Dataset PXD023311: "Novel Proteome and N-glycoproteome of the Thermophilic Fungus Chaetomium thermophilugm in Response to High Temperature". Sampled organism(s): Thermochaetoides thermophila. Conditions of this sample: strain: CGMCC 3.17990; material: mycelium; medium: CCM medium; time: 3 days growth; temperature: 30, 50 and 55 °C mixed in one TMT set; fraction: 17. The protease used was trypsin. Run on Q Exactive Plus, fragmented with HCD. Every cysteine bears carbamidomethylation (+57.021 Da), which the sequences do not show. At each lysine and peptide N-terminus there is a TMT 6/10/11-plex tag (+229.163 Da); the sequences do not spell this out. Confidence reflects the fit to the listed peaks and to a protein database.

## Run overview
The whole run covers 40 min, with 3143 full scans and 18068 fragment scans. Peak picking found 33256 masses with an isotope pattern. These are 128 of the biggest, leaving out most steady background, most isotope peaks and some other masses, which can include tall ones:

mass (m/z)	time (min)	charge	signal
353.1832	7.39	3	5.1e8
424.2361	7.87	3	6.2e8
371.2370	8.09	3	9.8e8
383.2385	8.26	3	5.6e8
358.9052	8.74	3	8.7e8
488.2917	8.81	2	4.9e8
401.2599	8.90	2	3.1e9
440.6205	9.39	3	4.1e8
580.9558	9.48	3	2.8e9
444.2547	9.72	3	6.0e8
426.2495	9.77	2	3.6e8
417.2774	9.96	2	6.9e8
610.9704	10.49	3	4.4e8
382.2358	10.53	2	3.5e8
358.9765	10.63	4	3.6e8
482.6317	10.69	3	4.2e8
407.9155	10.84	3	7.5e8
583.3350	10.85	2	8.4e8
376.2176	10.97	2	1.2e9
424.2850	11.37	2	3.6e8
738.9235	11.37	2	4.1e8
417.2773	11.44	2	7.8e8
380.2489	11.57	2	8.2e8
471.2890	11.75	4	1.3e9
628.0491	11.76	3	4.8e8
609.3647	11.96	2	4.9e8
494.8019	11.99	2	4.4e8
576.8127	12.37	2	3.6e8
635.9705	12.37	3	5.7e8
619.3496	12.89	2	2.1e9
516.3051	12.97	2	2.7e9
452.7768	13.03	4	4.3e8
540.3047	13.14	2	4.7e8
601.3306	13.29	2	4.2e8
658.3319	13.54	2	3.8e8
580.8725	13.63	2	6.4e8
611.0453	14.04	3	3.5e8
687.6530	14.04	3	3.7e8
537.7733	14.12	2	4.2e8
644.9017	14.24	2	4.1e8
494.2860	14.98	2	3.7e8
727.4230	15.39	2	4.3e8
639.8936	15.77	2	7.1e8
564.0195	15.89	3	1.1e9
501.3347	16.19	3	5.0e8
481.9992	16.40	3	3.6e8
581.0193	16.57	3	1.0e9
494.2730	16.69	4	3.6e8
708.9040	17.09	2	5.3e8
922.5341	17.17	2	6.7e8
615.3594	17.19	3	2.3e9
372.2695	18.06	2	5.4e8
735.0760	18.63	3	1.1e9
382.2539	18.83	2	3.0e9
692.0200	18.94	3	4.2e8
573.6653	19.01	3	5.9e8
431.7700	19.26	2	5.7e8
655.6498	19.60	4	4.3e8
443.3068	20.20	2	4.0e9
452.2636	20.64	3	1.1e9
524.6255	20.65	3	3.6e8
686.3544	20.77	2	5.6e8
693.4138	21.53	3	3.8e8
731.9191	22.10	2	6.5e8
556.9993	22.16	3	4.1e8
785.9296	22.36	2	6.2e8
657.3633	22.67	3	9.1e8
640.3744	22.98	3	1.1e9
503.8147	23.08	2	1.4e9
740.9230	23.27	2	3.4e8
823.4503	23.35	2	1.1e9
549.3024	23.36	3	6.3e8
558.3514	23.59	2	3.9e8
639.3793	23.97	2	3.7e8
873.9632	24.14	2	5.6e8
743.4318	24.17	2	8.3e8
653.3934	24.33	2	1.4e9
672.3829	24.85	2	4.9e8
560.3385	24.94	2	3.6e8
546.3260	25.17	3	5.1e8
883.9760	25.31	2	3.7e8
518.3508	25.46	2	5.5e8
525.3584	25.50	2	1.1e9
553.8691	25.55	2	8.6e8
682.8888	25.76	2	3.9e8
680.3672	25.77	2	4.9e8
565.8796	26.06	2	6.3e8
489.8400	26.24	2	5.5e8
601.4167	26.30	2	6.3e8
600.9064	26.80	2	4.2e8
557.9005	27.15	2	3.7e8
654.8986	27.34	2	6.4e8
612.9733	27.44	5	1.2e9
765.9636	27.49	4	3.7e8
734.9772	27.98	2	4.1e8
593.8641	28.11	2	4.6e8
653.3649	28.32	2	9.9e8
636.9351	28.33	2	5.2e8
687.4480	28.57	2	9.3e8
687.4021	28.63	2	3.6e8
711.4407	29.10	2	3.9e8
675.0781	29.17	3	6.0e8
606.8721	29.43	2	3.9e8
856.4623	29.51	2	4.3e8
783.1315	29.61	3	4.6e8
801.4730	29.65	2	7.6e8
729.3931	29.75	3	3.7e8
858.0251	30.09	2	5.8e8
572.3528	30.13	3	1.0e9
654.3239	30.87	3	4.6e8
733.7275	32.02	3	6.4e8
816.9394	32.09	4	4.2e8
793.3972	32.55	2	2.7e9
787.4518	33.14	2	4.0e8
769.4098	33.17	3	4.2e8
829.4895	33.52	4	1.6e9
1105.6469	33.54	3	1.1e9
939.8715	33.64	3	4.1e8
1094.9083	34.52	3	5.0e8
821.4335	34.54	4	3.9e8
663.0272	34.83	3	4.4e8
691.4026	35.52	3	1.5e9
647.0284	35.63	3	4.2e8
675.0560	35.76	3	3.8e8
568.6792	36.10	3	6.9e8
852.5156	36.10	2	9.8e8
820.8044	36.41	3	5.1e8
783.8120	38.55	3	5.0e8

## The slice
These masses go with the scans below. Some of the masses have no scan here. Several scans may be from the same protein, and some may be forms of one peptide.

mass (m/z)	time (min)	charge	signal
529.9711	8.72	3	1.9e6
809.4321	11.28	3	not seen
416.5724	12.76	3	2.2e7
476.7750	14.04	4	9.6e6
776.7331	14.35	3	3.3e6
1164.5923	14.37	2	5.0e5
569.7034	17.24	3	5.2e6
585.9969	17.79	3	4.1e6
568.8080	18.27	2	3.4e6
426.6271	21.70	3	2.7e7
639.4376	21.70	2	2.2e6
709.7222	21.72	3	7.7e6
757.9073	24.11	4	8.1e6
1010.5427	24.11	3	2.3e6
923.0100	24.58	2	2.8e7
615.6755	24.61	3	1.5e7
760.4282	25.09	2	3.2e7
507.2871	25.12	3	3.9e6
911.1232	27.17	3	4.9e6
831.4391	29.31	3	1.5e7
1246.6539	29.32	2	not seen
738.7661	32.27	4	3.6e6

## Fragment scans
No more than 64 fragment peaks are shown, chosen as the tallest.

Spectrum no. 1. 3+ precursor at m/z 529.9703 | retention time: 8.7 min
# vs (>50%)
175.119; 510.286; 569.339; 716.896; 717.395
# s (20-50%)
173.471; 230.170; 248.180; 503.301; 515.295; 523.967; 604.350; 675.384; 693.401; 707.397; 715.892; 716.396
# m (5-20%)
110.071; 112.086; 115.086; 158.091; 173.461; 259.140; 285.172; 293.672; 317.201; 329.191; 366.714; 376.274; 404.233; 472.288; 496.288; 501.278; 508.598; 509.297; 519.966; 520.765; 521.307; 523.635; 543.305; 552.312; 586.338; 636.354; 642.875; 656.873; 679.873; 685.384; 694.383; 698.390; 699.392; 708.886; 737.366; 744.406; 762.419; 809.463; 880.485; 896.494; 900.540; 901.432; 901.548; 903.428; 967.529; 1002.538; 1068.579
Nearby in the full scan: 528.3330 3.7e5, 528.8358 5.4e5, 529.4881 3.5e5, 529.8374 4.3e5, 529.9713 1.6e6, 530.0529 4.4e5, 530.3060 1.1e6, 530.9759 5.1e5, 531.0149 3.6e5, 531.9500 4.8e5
Fragment matches: 175.119 -> y1, 472.288 -> y4, 569.339 -> y5, 285.172 -> y5²⁺, 543.305 -> y10²⁺, 636.354 -> y12²⁺, 317.201 -> b1, 404.233 -> b2, 503.301 -> b3, 604.350 -> b4, 675.384 -> b5, 762.419 -> b6, 510.286 -> b8²⁺, 656.873 -> b11²⁺, 707.397 -> b12²⁺, 158.091 -> y1-NH3, 259.140 -> y2-NH3, 552.312 -> y5-NH3, 809.463 -> y7-NH3, 896.494 -> y8-NH3, 967.529 -> y9-NH3, 1068.579 -> y10-NH3, 586.338 -> b4-H2O, 744.406 -> b6-H2O, 1002.538 -> b8-NH3, 501.278 -> b8-H2O²⁺, 698.390 -> b12-H2O²⁺, 523.967 -> parent-H2O³⁺, 112.086 -> imm R-NH3, 230.170 -> tag ion
Peptide matches:
* SSVTASTRPPVTR, probability 0.99
Source protein: Cytochrome b561 domain-containing protein (CTHT_0026070, G0S6A6, Chaetomium thermophilum)

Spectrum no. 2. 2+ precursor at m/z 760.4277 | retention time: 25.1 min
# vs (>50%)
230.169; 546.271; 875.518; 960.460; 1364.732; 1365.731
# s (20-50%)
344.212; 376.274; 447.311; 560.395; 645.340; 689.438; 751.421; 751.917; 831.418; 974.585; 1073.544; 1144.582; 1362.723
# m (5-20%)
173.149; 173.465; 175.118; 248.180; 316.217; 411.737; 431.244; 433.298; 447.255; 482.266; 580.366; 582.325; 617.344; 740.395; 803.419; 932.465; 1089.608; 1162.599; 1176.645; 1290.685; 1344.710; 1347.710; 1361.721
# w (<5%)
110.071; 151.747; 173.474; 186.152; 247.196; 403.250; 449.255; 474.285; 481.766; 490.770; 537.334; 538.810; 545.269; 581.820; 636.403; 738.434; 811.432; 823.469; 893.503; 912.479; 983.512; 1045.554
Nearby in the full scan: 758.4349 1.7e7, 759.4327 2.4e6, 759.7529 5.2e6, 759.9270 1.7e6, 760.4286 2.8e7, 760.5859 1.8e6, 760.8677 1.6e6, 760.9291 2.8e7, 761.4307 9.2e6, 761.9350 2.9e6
Fragment matches: 376.274 -> y1, 447.311 -> y2, 560.395 -> y3, 689.438 -> y4, 875.518 -> y5, 974.585 -> y6, 1089.608 -> y7, 1176.645 -> y8, 344.212 -> b1, 431.244 -> b2, 546.271 -> b3, 645.340 -> b4, 831.418 -> b5, 960.460 -> b6, 1073.544 -> b7, 1144.582 -> b8, 316.217 -> a1, 403.250 -> a2, 617.344 -> a4, 803.419 -> a5, 932.465 -> a6, 1045.554 -> a7, 751.421 -> parent-H2O²⁺, 751.917 -> parent-NH3²⁺, 230.169 -> tag ion
Peptide matches:
* NSDVWELAK, probability 0.99
Source protein: Alpha-1,2-mannosyltransferase-like protein (CTHT_0037130, G0S7Q1, Chaetomium thermophilum)
Another precursor seems to contribute: HAVVGEASLSLATACFGK [z=3] - 433.298 -> y2, 537.334 -> b3, 580.366 -> y3, 636.403 -> b4, 740.395 -> y4, 811.432 -> y5, 893.503 -> b7, 912.479 -> y6, 983.512 -> y7

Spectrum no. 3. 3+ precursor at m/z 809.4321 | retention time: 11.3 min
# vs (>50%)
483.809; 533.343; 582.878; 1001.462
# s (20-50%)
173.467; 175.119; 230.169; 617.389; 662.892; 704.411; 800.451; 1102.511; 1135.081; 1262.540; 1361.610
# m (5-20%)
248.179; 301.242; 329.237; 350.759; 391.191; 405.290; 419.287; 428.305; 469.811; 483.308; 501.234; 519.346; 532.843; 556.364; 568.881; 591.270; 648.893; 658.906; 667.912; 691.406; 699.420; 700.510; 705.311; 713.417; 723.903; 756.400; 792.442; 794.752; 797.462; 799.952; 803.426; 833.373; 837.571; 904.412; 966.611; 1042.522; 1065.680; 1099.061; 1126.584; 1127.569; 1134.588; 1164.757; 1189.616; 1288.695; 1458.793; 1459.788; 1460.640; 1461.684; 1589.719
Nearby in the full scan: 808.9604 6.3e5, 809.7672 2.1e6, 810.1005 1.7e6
Fragment matches: 175.119 -> y1, 391.191 -> y3, 591.270 -> y5, 705.311 -> y6, 833.373 -> y7, 904.412 -> y8, 1001.462 -> y9, 501.234 -> y9²⁺, 1102.511 -> y10, 1262.540 -> y11, 1361.610 -> y12, 1589.719 -> y14, 1042.522 -> y16²⁺, 700.510 -> b2, 350.759 -> b2²⁺, 837.571 -> b3, 419.287 -> b3²⁺, 966.611 -> b4, 483.809 -> b4²⁺, 1065.680 -> b5, 533.343 -> b5²⁺, 1164.757 -> b6, 582.878 -> b6²⁺, 662.892 -> b7²⁺, 713.417 -> b8²⁺, 797.462 -> b10²⁺, 1126.584 -> b16²⁺, 704.411 -> b8-H2O²⁺, 803.426 -> parent-H2O³⁺, 230.169 -> tag ion
Peptide matches:
* IKHEVVCTPAQNAETDR, probability 0.99
Source protein: Transcription initiation factor IIF subunit beta (CTHT_0003460, G0RZM2, Chaetomium thermophilum)

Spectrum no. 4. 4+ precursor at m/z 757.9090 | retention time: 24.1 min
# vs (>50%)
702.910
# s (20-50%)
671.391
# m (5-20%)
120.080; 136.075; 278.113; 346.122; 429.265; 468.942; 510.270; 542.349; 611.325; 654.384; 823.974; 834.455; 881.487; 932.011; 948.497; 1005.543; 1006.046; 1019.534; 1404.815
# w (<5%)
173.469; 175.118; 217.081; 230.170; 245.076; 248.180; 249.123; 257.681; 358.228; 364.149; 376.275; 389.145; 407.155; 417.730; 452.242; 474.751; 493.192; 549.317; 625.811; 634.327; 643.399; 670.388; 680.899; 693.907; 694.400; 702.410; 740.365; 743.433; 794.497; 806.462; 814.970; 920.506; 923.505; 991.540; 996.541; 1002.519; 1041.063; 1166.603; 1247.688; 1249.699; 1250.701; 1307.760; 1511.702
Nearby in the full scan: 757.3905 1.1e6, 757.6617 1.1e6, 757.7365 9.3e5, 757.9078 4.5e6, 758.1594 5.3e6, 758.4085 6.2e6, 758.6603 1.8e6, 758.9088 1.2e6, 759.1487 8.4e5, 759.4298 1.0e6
Fragment matches: 175.118 -> y1, 611.325 -> y5, 740.365 -> y6, 549.317 -> y7²⁺, 1307.760 -> y9, 654.384 -> y9²⁺, 1404.815 -> y10, 702.910 -> y10²⁺, 468.942 -> y10³⁺, 823.974 -> y12²⁺, 881.487 -> y13²⁺, 932.011 -> y14²⁺, 1005.543 -> y15²⁺, 1041.063 -> y16²⁺, 358.228 -> b1, 429.265 -> b2, 542.349 -> b3, 671.391 -> b4, 834.455 -> b5, 948.497 -> b6, 1019.534 -> b7, 1166.603 -> b8, 249.123 -> y4-NH3²⁺, 693.907 -> y10-H2O²⁺, 694.400 -> y10-NH3²⁺, 814.970 -> y12-H2O²⁺, 923.505 -> y14-NH3²⁺, 996.541 -> y15-H2O²⁺, 643.399 -> a4, 806.462 -> a5, 920.506 -> a6, 991.540 -> a7, 217.081 -> internal TD, 245.076 -> internal DE, 278.113 -> internal YN, 346.122 -> internal TDE, 364.149 -> internal FTD, 389.145 -> internal EYN-H2O, 407.155 -> internal EYN, 493.192 -> internal FTDE, 794.497 -> internal PPIKE, 120.080 -> imm F, 136.075 -> imm Y, 230.170 -> tag ion, 1006.046 -> y15²⁺+i
Peptide matches:
* QAIEYNAFTDEIPPIKEPTHTR, probability 0.99
Source protein: RNA binding protein (CTHT_0023360, G0S4S5, Chaetomium thermophilum)

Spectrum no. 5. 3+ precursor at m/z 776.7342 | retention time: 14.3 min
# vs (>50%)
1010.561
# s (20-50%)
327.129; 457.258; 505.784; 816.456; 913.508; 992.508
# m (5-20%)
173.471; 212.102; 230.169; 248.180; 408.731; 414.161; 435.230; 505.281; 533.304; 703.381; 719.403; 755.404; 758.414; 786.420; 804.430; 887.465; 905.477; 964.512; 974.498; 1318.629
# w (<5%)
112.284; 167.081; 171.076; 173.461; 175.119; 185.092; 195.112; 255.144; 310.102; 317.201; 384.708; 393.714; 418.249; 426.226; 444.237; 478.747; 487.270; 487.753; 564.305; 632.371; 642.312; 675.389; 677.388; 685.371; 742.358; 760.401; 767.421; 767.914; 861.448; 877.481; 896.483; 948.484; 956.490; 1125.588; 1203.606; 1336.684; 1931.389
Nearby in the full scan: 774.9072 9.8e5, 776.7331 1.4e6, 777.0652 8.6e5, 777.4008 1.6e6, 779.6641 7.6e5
Fragment matches: 175.119 -> y1, 533.304 -> y5, 632.371 -> y6, 719.403 -> y7, 816.456 -> y8, 408.731 -> y8²⁺, 913.508 -> y9, 457.258 -> y9²⁺, 1010.561 -> y10, 505.784 -> y10²⁺, 1125.588 -> y11, 1336.684 -> y13, 317.201 -> b1, 418.249 -> b2, 505.281 -> b3, 703.381 -> b5, 804.430 -> b6, 905.477 -> b7, 992.508 -> b8, 1203.606 -> b10, 1318.629 -> b11, 896.483 -> y9-NH3, 487.270 -> b3-H2O, 685.371 -> b5-H2O, 786.420 -> b6-H2O, 887.465 -> b7-H2O, 974.498 -> b8-H2O, 675.389 -> a5, 877.481 -> a7, 964.512 -> a8, 167.081 -> internal SP-H2O, 185.092 -> internal SP, 195.112 -> internal PP, 212.102 -> internal PN, 327.129 -> internal PND, 414.161 -> internal SPND, 230.169 -> tag ion
Peptide matches:
* STSPTTTSPNDPPPSVGSTLR, probability 0.99
Source protein: RNA binding protein (CTHT_0023360, G0S4S5, Chaetomium thermophilum)

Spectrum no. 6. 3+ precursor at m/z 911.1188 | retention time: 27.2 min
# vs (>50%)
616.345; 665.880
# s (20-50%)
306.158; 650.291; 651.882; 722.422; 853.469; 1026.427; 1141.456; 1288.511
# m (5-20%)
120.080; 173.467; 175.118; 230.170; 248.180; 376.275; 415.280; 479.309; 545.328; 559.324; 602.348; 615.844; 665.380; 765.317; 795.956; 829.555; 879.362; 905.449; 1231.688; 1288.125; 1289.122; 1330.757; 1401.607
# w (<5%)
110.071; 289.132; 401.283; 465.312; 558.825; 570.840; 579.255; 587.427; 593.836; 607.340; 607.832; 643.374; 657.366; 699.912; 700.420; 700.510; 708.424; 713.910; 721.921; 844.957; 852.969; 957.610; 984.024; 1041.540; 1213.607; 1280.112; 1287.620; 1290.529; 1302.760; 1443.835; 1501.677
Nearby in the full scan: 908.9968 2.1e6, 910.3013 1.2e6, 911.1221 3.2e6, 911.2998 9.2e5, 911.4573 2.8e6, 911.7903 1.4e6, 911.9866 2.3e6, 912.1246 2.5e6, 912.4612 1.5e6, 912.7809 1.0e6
Fragment matches: 175.118 -> y1, 306.158 -> y2, 579.255 -> y5, 650.291 -> y6, 765.317 -> y7, 879.362 -> y8, 1026.427 -> y9, 1141.456 -> y10, 1401.607 -> y12, 587.427 -> b1, 700.510 -> b2, 829.555 -> b3, 415.280 -> b3²⁺, 957.610 -> b4, 479.309 -> b4²⁺, 559.324 -> b5²⁺, 1231.688 -> b6, 616.345 -> b6²⁺, 1330.757 -> b7, 665.880 -> b7²⁺, 1443.835 -> b8, 722.422 -> b8²⁺, 795.956 -> b9²⁺, 853.469 -> b10²⁺, 984.024 -> b12²⁺, 1041.540 -> b13²⁺, 1213.607 -> b17²⁺, 289.132 -> y2-NH3, 607.340 -> b6-H2O²⁺, 607.832 -> b6-NH3²⁺, 657.366 -> b7-NH3²⁺, 713.910 -> b8-NH3²⁺, 844.957 -> b10-NH3²⁺, 1302.760 -> a7, 905.449 -> parent-NH3³⁺, 120.080 -> imm F, 230.170 -> tag ion
Peptide matches:
* KIEQCNVIFDFNDASADMR, probability 0.99
Source protein: Serine/threonine-protein phosphatase 2A 56 kDa regulatory subunit (CTHT_0061290, G0SF98, Chaetomium thermophilum)

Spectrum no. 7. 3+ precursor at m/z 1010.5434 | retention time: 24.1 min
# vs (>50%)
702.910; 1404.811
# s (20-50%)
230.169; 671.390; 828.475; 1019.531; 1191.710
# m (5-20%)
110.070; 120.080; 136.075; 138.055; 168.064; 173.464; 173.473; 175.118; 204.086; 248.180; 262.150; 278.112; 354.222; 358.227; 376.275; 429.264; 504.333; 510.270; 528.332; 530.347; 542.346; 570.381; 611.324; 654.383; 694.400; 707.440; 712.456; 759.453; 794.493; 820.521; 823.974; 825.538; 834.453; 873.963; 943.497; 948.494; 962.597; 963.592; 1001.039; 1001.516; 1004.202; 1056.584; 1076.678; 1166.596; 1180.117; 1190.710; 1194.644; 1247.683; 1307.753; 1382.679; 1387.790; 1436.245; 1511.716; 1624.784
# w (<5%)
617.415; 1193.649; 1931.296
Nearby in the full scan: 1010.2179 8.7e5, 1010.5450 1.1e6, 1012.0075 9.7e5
Fragment matches: 175.118 -> y1, 611.324 -> y5, 1307.753 -> y9, 654.383 -> y9²⁺, 1404.811 -> y10, 702.910 -> y10²⁺, 759.453 -> y11²⁺, 823.974 -> y12²⁺, 358.227 -> b1, 429.264 -> b2, 542.346 -> b3, 671.390 -> b4, 834.453 -> b5, 948.494 -> b6, 1019.531 -> b7, 1166.596 -> b8, 1382.679 -> b10, 1511.716 -> b11, 1387.790 -> y10-NH3, 694.400 -> y10-NH3²⁺, 1001.516 -> b7-H2O, 1004.202 -> parent-H2O³⁺, 278.112 -> internal YN, 794.493 -> internal PPIKE, 110.070 -> imm H, 120.080 -> imm F, 136.075 -> imm Y, 230.169 -> tag ion
Peptide matches:
* QAIEYNAFTDEIPPIKEPTHTR with an M+1 precursor, probability 0.99
Source protein: RNA binding protein (CTHT_0023360, G0S4S5, Chaetomium thermophilum)

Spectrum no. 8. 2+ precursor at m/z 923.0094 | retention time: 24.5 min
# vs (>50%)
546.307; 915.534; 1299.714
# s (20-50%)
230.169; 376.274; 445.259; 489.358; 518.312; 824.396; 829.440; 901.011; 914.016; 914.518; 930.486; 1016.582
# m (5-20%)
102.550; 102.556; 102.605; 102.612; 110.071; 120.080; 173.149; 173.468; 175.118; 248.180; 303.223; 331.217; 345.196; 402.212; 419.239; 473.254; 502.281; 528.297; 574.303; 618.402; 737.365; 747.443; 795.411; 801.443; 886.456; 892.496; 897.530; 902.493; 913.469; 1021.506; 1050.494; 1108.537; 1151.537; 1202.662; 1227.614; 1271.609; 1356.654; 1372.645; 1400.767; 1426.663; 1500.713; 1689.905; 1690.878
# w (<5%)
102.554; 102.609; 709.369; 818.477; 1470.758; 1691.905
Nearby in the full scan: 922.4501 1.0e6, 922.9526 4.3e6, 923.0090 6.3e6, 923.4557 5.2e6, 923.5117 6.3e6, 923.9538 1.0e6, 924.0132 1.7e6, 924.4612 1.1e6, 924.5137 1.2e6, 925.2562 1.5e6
Fragment matches: 376.274 -> y1, 489.358 -> y2, 618.402 -> y3, 747.443 -> y4, 818.477 -> y5, 915.534 -> y6, 1016.582 -> y7, 1202.662 -> y8, 1299.714 -> y9, 1400.767 -> y10, 331.217 -> b1, 445.259 -> b2, 546.307 -> b3, 829.440 -> b5, 930.486 -> b6, 1227.614 -> b9, 1356.654 -> b10, 897.530 -> y6-H2O, 528.297 -> b3-H2O, 913.469 -> b6-NH3, 303.223 -> a1, 518.312 -> a3, 801.443 -> a5, 902.493 -> a6, 230.169 -> tag ion
Peptide matches:
* TNTPWTPAEELK, probability 0.99
Source protein: SANT SWI3, ADA2, N-coR and TFIIIB'' DNA-binding domain-containing protein (CTHT_0072500, G0SFX6, Chaetomium thermophilum)

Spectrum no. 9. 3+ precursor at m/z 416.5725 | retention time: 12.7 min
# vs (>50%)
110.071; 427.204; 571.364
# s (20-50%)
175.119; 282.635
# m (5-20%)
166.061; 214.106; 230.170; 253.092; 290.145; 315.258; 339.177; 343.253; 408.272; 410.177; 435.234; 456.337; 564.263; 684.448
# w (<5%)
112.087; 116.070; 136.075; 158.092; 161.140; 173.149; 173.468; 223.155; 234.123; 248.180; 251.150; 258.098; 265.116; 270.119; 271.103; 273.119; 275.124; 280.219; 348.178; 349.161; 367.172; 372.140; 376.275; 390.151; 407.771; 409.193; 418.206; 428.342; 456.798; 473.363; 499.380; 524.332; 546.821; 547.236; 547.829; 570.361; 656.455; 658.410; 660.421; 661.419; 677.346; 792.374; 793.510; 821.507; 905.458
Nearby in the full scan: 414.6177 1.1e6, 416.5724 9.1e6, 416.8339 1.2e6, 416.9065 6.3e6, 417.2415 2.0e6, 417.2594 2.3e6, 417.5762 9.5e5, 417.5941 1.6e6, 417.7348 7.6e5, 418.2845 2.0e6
Fragment matches: 175.119 -> y1, 290.145 -> y2, 427.204 -> y3, 214.106 -> y3²⁺, 564.263 -> y4, 282.635 -> y4²⁺, 677.346 -> y5, 339.177 -> y5²⁺, 792.374 -> y6, 905.458 -> y7, 343.253 -> b1, 456.337 -> b2, 571.364 -> b3, 684.448 -> b4, 821.507 -> b5, 158.092 -> y1-NH3, 273.119 -> y2-NH3, 409.193 -> y3-H2O, 410.177 -> y3-NH3, 547.236 -> y4-NH3, 315.258 -> a1, 428.342 -> a2, 656.455 -> a4, 793.510 -> a5, 223.155 -> internal IH-CO, 251.150 -> internal IH, 253.092 -> internal HD, 275.124 -> internal HH, 390.151 -> internal HHD, 110.071 -> imm H, 112.087 -> imm R-NH3, 230.170 -> tag ion
Peptide matches:
* LLDIHHDR, probability 0.99
Source protein: Amidohydrolase-related domain-containing protein (CTHT_0064560, G0SEQ2, Chaetomium thermophilum)

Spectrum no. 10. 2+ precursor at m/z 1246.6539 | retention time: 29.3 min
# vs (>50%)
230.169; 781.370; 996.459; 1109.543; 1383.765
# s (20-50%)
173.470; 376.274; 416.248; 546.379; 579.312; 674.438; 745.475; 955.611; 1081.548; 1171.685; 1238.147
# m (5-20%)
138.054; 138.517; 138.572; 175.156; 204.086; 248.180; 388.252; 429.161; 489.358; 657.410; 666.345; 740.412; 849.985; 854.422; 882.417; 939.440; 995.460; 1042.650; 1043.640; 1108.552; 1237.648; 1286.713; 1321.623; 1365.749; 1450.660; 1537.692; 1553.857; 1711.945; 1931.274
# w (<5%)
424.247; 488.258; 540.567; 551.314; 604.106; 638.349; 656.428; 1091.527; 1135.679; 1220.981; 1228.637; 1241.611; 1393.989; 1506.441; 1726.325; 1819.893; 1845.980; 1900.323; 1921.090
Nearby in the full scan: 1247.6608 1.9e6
Fragment matches: 376.274 -> y1, 489.358 -> y2, 546.379 -> y3, 674.438 -> y4, 745.475 -> y5, 955.611 -> y7, 1042.650 -> y8, 1171.685 -> y9, 1286.713 -> y10, 1383.765 -> y11, 1553.857 -> y13, 1711.945 -> y15, 416.248 -> b1, 579.312 -> b2, 666.345 -> b3, 781.370 -> b4, 882.417 -> b5, 939.440 -> b6, 996.459 -> b7, 1109.543 -> b8, 1321.623 -> b10, 1450.660 -> b11, 1537.692 -> b12, 656.428 -> y4-H2O, 657.410 -> y4-NH3, 1365.749 -> y11-H2O, 740.412 -> y12-NH3²⁺, 1091.527 -> b8-H2O, 388.252 -> a1, 551.314 -> a2, 638.349 -> a3, 854.422 -> a5, 1081.548 -> a8, 1237.648 -> parent-H2O²⁺, 1238.147 -> parent-NH3²⁺, 429.161 -> internal PDES, 230.169 -> tag ion
Peptide matches:
* WYSDTGGIPDESPIAQGLK, probability 0.99
Source protein: Methyltransferase-like protein (CTHT_0004390, G0RZV9, Chaetomium thermophilum)

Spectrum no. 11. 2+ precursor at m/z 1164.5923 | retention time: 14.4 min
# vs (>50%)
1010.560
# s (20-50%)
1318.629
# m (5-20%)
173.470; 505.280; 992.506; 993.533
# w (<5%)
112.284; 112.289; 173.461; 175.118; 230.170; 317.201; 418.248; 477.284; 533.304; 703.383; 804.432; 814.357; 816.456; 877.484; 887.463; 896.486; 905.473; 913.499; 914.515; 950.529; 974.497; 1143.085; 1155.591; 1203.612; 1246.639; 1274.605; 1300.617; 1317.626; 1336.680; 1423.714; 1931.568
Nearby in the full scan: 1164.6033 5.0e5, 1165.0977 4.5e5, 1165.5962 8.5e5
Same neutral mass as scan 5, in a different charge state and at about the same time. Shared peaks include that scan's b10, b11, y1, y5, y8, y9, y10 and y13.
Fragment matches: 175.118 -> y1, 533.304 -> y5, 816.456 -> y8, 913.499 -> y9, 1010.560 -> y10, 1336.680 -> y13, 1423.714 -> y14, 317.201 -> b1, 418.248 -> b2, 505.280 -> b3, 703.383 -> b5, 804.432 -> b6, 905.473 -> b7, 992.506 -> b8, 1203.612 -> b10, 1318.629 -> b11, 896.486 -> y9-NH3, 993.533 -> y10-NH3, 887.463 -> b7-H2O, 974.497 -> b8-H2O, 1300.617 -> b11-H2O, 477.284 -> a3, 877.484 -> a7, 1155.591 -> parent-H2O²⁺, 230.170 -> tag ion
Peptide matches:
* STSPTTTSPNDPPPSVGSTLR, probability 0.99
Source protein: RNA binding protein (CTHT_0023360, G0S4S5, Chaetomium thermophilum)

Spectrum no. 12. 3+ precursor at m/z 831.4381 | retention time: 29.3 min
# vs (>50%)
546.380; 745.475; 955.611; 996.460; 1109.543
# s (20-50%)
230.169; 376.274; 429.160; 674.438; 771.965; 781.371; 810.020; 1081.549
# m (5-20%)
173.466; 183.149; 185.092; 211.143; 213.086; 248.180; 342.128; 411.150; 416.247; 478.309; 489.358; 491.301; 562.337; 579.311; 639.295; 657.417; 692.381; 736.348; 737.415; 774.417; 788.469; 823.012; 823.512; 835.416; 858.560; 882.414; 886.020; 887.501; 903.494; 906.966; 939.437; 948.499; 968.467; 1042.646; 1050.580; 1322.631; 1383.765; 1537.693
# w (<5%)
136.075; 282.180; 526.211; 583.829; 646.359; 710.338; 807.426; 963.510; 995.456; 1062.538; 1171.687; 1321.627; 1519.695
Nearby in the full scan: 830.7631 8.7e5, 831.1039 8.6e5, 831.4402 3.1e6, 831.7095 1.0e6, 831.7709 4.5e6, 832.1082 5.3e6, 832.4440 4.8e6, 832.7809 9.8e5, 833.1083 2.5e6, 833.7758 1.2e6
Same neutral mass as scan 10, at another charge and at about the same time. Recurring here: that scan's y2, y3, y4, y5, y7, y8, y9 and y11.
Fragment matches: 376.274 -> y1, 489.358 -> y2, 546.380 -> y3, 674.438 -> y4, 745.475 -> y5, 858.560 -> y6, 955.611 -> y7, 478.309 -> y7²⁺, 1042.646 -> y8, 1171.687 -> y9, 1383.765 -> y11, 692.381 -> y11²⁺, 416.247 -> b1, 579.311 -> b2, 781.371 -> b4, 882.414 -> b5, 939.437 -> b6, 996.460 -> b7, 1109.543 -> b8, 1321.627 -> b10, 1537.693 -> b12, 657.417 -> y4-NH3, 948.499 -> y17-H2O²⁺, 1519.695 -> b12-H2O, 968.467 -> a7, 1081.549 -> a8, 183.149 -> internal IP-CO, 185.092 -> internal SP, 211.143 -> internal IP, 213.086 -> internal PD, 282.180 -> internal PIA, 342.128 -> internal PDE, 429.160 -> internal PDES, 526.211 -> internal PDESP, 639.295 -> internal PDESPI, 136.075 -> imm Y, 230.169 -> tag ion, 1322.631 -> b10+i
Peptide matches:
* WYSDTGGIPDESPIAQGLK, probability 0.99
Source protein: Methyltransferase-like protein (CTHT_0004390, G0RZV9, Chaetomium thermophilum)

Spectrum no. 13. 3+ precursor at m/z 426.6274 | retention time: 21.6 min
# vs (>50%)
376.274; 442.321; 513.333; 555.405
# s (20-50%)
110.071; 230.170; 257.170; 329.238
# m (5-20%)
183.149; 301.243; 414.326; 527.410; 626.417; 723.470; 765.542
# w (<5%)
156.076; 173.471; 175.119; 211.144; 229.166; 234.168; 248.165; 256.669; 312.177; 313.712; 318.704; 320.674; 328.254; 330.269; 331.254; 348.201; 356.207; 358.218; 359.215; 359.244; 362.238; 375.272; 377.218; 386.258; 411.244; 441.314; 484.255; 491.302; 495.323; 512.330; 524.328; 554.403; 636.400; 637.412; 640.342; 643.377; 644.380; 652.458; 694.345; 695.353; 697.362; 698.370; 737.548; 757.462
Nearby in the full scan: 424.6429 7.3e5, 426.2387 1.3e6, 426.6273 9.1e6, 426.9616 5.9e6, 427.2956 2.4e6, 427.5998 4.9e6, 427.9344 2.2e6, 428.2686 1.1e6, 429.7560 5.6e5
Fragment matches: 376.274 -> y1, 513.333 -> y2, 257.170 -> y2²⁺, 626.417 -> y3, 313.712 -> y3²⁺, 723.470 -> y4, 362.238 -> y4²⁺, 329.238 -> b1, 442.321 -> b2, 555.405 -> b3, 652.458 -> b4, 765.542 -> b5, 359.244 -> y1-NH3, 495.323 -> y2-H2O, 301.243 -> a1, 414.326 -> a2, 527.410 -> a3, 737.548 -> a5, 183.149 -> internal IP-CO, 211.144 -> internal IP, 348.201 -> internal PLH, 110.071 -> imm H, 230.170 -> tag ion
Peptide matches:
* VLIPLHK, probability 0.99
Source protein: Serine/threonine-protein phosphatase 2A 56 kDa regulatory subunit (CTHT_0061290, G0SF98, Chaetomium thermophilum)
Another precursor seems to contribute: LTAELLVHR [z=3] - 175.119 -> y1, 312.177 -> y2, 411.244 -> y3, 524.328 -> y4, 637.412 -> y5, 644.380 -> b4, 757.462 -> b5

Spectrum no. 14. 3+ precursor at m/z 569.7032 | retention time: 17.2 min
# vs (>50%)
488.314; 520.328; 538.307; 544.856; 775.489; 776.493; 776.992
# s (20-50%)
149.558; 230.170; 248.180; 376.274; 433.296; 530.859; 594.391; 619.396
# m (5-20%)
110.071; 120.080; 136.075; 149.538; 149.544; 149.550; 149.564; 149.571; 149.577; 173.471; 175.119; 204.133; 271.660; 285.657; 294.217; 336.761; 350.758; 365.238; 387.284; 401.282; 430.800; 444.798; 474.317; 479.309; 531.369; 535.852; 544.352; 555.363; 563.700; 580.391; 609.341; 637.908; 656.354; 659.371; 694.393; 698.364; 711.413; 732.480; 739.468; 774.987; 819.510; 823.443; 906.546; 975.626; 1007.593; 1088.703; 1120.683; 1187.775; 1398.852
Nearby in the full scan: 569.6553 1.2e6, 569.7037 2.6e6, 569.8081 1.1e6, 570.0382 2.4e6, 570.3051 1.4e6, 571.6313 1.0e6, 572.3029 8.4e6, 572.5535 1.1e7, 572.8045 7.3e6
Fragment matches: 376.274 -> y1, 433.296 -> y2, 520.328 -> y3, 619.396 -> y4, 732.480 -> y5, 819.510 -> y6, 906.546 -> y7, 1007.593 -> y8, 1120.683 -> y9, 294.217 -> b1²⁺, 350.758 -> b2²⁺, 401.282 -> b3²⁺, 444.798 -> b4²⁺, 975.626 -> b5, 488.314 -> b5²⁺, 1088.703 -> b6, 544.856 -> b6²⁺, 1187.775 -> b7, 594.391 -> b7²⁺, 637.908 -> b8²⁺, 479.309 -> b5-H2O²⁺, 535.852 -> b6-H2O²⁺, 563.700 -> parent-H2O³⁺, 230.170 -> tag ion
Peptide matches:
* KITSSLVSGK, probability 0.99
Source protein: Alpha-1,2-mannosyltransferase-like protein (CTHT_0037130, G0S7Q1, Chaetomium thermophilum)

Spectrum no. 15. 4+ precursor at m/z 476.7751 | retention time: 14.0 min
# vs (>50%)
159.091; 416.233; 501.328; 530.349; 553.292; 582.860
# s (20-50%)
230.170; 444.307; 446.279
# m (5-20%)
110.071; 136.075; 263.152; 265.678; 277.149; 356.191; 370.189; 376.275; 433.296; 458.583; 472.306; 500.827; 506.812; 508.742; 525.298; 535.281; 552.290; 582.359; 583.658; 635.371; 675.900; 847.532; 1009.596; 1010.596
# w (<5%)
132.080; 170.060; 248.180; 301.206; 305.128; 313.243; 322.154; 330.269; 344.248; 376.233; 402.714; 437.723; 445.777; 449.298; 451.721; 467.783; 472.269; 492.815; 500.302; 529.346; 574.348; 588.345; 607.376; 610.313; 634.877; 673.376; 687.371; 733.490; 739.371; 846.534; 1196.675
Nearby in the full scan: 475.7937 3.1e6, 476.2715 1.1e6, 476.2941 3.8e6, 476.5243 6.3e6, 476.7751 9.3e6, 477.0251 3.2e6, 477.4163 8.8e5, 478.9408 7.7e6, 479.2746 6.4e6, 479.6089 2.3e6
Fragment matches: 376.275 -> y1, 433.296 -> y2, 530.349 -> y3, 265.678 -> y3²⁺, 444.307 -> y4²⁺, 501.328 -> y5²⁺, 582.860 -> y6²⁺, 675.900 -> y7²⁺, 301.206 -> b1, 416.233 -> b2, 553.292 -> b3, 277.149 -> b3²⁺, 739.371 -> b4, 370.189 -> b4²⁺, 451.721 -> b5²⁺, 508.742 -> b6²⁺, 687.371 -> b7²⁺, 458.583 -> b7³⁺, 492.815 -> y5-NH3²⁺, 574.348 -> y6-NH3²⁺, 535.281 -> b3-H2O, 525.298 -> a3, 472.269 -> parent-NH3⁴⁺, 472.306 -> internal NK, 635.371 -> internal YNK, 110.071 -> imm H, 136.075 -> imm Y, 159.091 -> imm W, 230.170 -> tag ion
Peptide matches:
* ADHWYNKPGK with an M+1 precursor, probability 0.99
Source protein: Amidohydrolase-related domain-containing protein (CTHT_0064560, G0SEQ2, Chaetomium thermophilum)

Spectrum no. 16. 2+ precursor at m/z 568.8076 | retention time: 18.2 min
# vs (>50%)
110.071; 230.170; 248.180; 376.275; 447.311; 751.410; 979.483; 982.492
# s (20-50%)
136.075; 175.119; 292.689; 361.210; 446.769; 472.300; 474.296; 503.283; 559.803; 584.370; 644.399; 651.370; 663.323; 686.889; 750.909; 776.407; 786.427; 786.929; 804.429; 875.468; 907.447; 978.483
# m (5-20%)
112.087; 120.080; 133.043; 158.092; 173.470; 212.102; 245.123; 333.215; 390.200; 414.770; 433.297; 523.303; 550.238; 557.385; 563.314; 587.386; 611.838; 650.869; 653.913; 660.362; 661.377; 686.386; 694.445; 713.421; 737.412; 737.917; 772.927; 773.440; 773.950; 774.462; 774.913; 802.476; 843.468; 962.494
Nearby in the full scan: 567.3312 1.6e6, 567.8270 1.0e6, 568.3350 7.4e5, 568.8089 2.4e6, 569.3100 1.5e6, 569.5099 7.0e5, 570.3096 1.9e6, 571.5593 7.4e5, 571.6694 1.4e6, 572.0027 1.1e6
Fragment matches: 175.119 -> y1, 550.238 -> y5, 663.323 -> y6, 776.407 -> y7, 361.210 -> b1, 474.296 -> b2, 644.399 -> b4, 804.429 -> b5, 875.468 -> b6, 962.494 -> b7, 158.092 -> y1-NH3, 245.123 -> y2-NH3, 333.215 -> a1, 559.803 -> parent-H2O²⁺, 112.087 -> imm R-NH3, 133.043 -> imm C(cam), 230.170 -> tag ion
Peptide matches:
* MILGCASR, probability 0.99
Source protein: Raptor N-terminal CASPase-like domain-containing protein (CTHT_0014610, G0S1S2, Chaetomium thermophilum)

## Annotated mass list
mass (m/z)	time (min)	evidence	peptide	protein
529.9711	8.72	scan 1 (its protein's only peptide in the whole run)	SSVTASTRPPVTR	Cytochrome b561 domain-containing protein (G0S6A6) (rests on one peptide)
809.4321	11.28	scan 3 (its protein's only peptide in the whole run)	IKHEVVCTPAQNAETDR	Transcription initiation factor IIF subunit beta (G0RZM2) (rests on one peptide)
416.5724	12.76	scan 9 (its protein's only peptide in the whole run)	LLDIHHDR	Amidohydrolase-related domain-containing protein (G0SEQ2) (rests on one peptide)
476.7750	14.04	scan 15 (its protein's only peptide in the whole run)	ADHWYNKPGK with an M+1 precursor	Amidohydrolase-related domain-containing protein (G0SEQ2) (rests on one peptide)
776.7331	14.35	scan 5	STSPTTTSPNDPPPSVGSTLR	RNA binding protein (G0S4S5)
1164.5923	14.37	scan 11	STSPTTTSPNDPPPSVGSTLR	RNA binding protein (G0S4S5)
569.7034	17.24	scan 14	KITSSLVSGK	Alpha-1,2-mannosyltransferase-like protein (G0S7Q1)
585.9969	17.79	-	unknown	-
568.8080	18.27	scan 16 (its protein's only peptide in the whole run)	MILGCASR	Raptor N-terminal CASPase-like domain-containing protein (G0S1S2) (rests on one peptide)
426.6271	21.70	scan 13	VLIPLHK	Serine/threonine-protein phosphatase 2A 56 kDa regulatory subunit (G0SF98)
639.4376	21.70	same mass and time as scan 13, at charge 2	VLIPLHK	Serine/threonine-protein phosphatase 2A 56 kDa regulatory subunit (G0SF98)
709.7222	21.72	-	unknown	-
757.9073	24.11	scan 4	QAIEYNAFTDEIPPIKEPTHTR	RNA binding protein (G0S4S5)
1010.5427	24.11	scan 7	QAIEYNAFTDEIPPIKEPTHTR with an M+1 precursor	RNA binding protein (G0S4S5)
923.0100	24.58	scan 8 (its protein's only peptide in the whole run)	TNTPWTPAEELK	SANT SWI3, ADA2, N-coR and TFIIIB'' DNA-binding domain-containing protein (G0SFX6) (rests on one peptide)
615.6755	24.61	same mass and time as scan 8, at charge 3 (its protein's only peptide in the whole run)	TNTPWTPAEELK	SANT SWI3, ADA2, N-coR and TFIIIB'' DNA-binding domain-containing protein (G0SFX6) (rests on one peptide)
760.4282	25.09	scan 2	NSDVWELAK	Alpha-1,2-mannosyltransferase-like protein (G0S7Q1)
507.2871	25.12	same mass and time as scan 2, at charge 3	NSDVWELAK	Alpha-1,2-mannosyltransferase-like protein (G0S7Q1)
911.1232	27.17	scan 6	KIEQCNVIFDFNDASADMR	Serine/threonine-protein phosphatase 2A 56 kDa regulatory subunit (G0SF98)
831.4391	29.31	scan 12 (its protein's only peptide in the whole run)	WYSDTGGIPDESPIAQGLK	Methyltransferase-like protein (G0RZV9) (rests on one peptide)
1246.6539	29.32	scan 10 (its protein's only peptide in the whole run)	WYSDTGGIPDESPIAQGLK	Methyltransferase-like protein (G0RZV9) (rests on one peptide)
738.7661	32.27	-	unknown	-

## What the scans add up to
- Scans 2 and 14: 2 peptides of Alpha-1,2-mannosyltransferase-like protein (CTHT_0037130, G0S7Q1, Chaetomium thermophilum). These scans cover residues 135-143 and 174-183 of its 447 residues.
- Scans 4, 5, 7 and 11: 2 peptides of RNA binding protein (CTHT_0023360, G0S4S5, Chaetomium thermophilum). These scans cover residues 24-44 and 605-626 of its 1192 residues.
- Scans 6 and 13: 2 peptides of Serine/threonine-protein phosphatase 2A 56 kDa regulatory subunit (CTHT_0061290, G0SF98, Chaetomium thermophilum). These scans cover residues 213-231 and 417-423 of its 696 residues.
- Scans 9 and 15: 2 peptides of Amidohydrolase-related domain-containing protein (CTHT_0064560, G0SEQ2, Chaetomium thermophilum). These scans cover residues 51-58 and 251-260 of its 349 residues.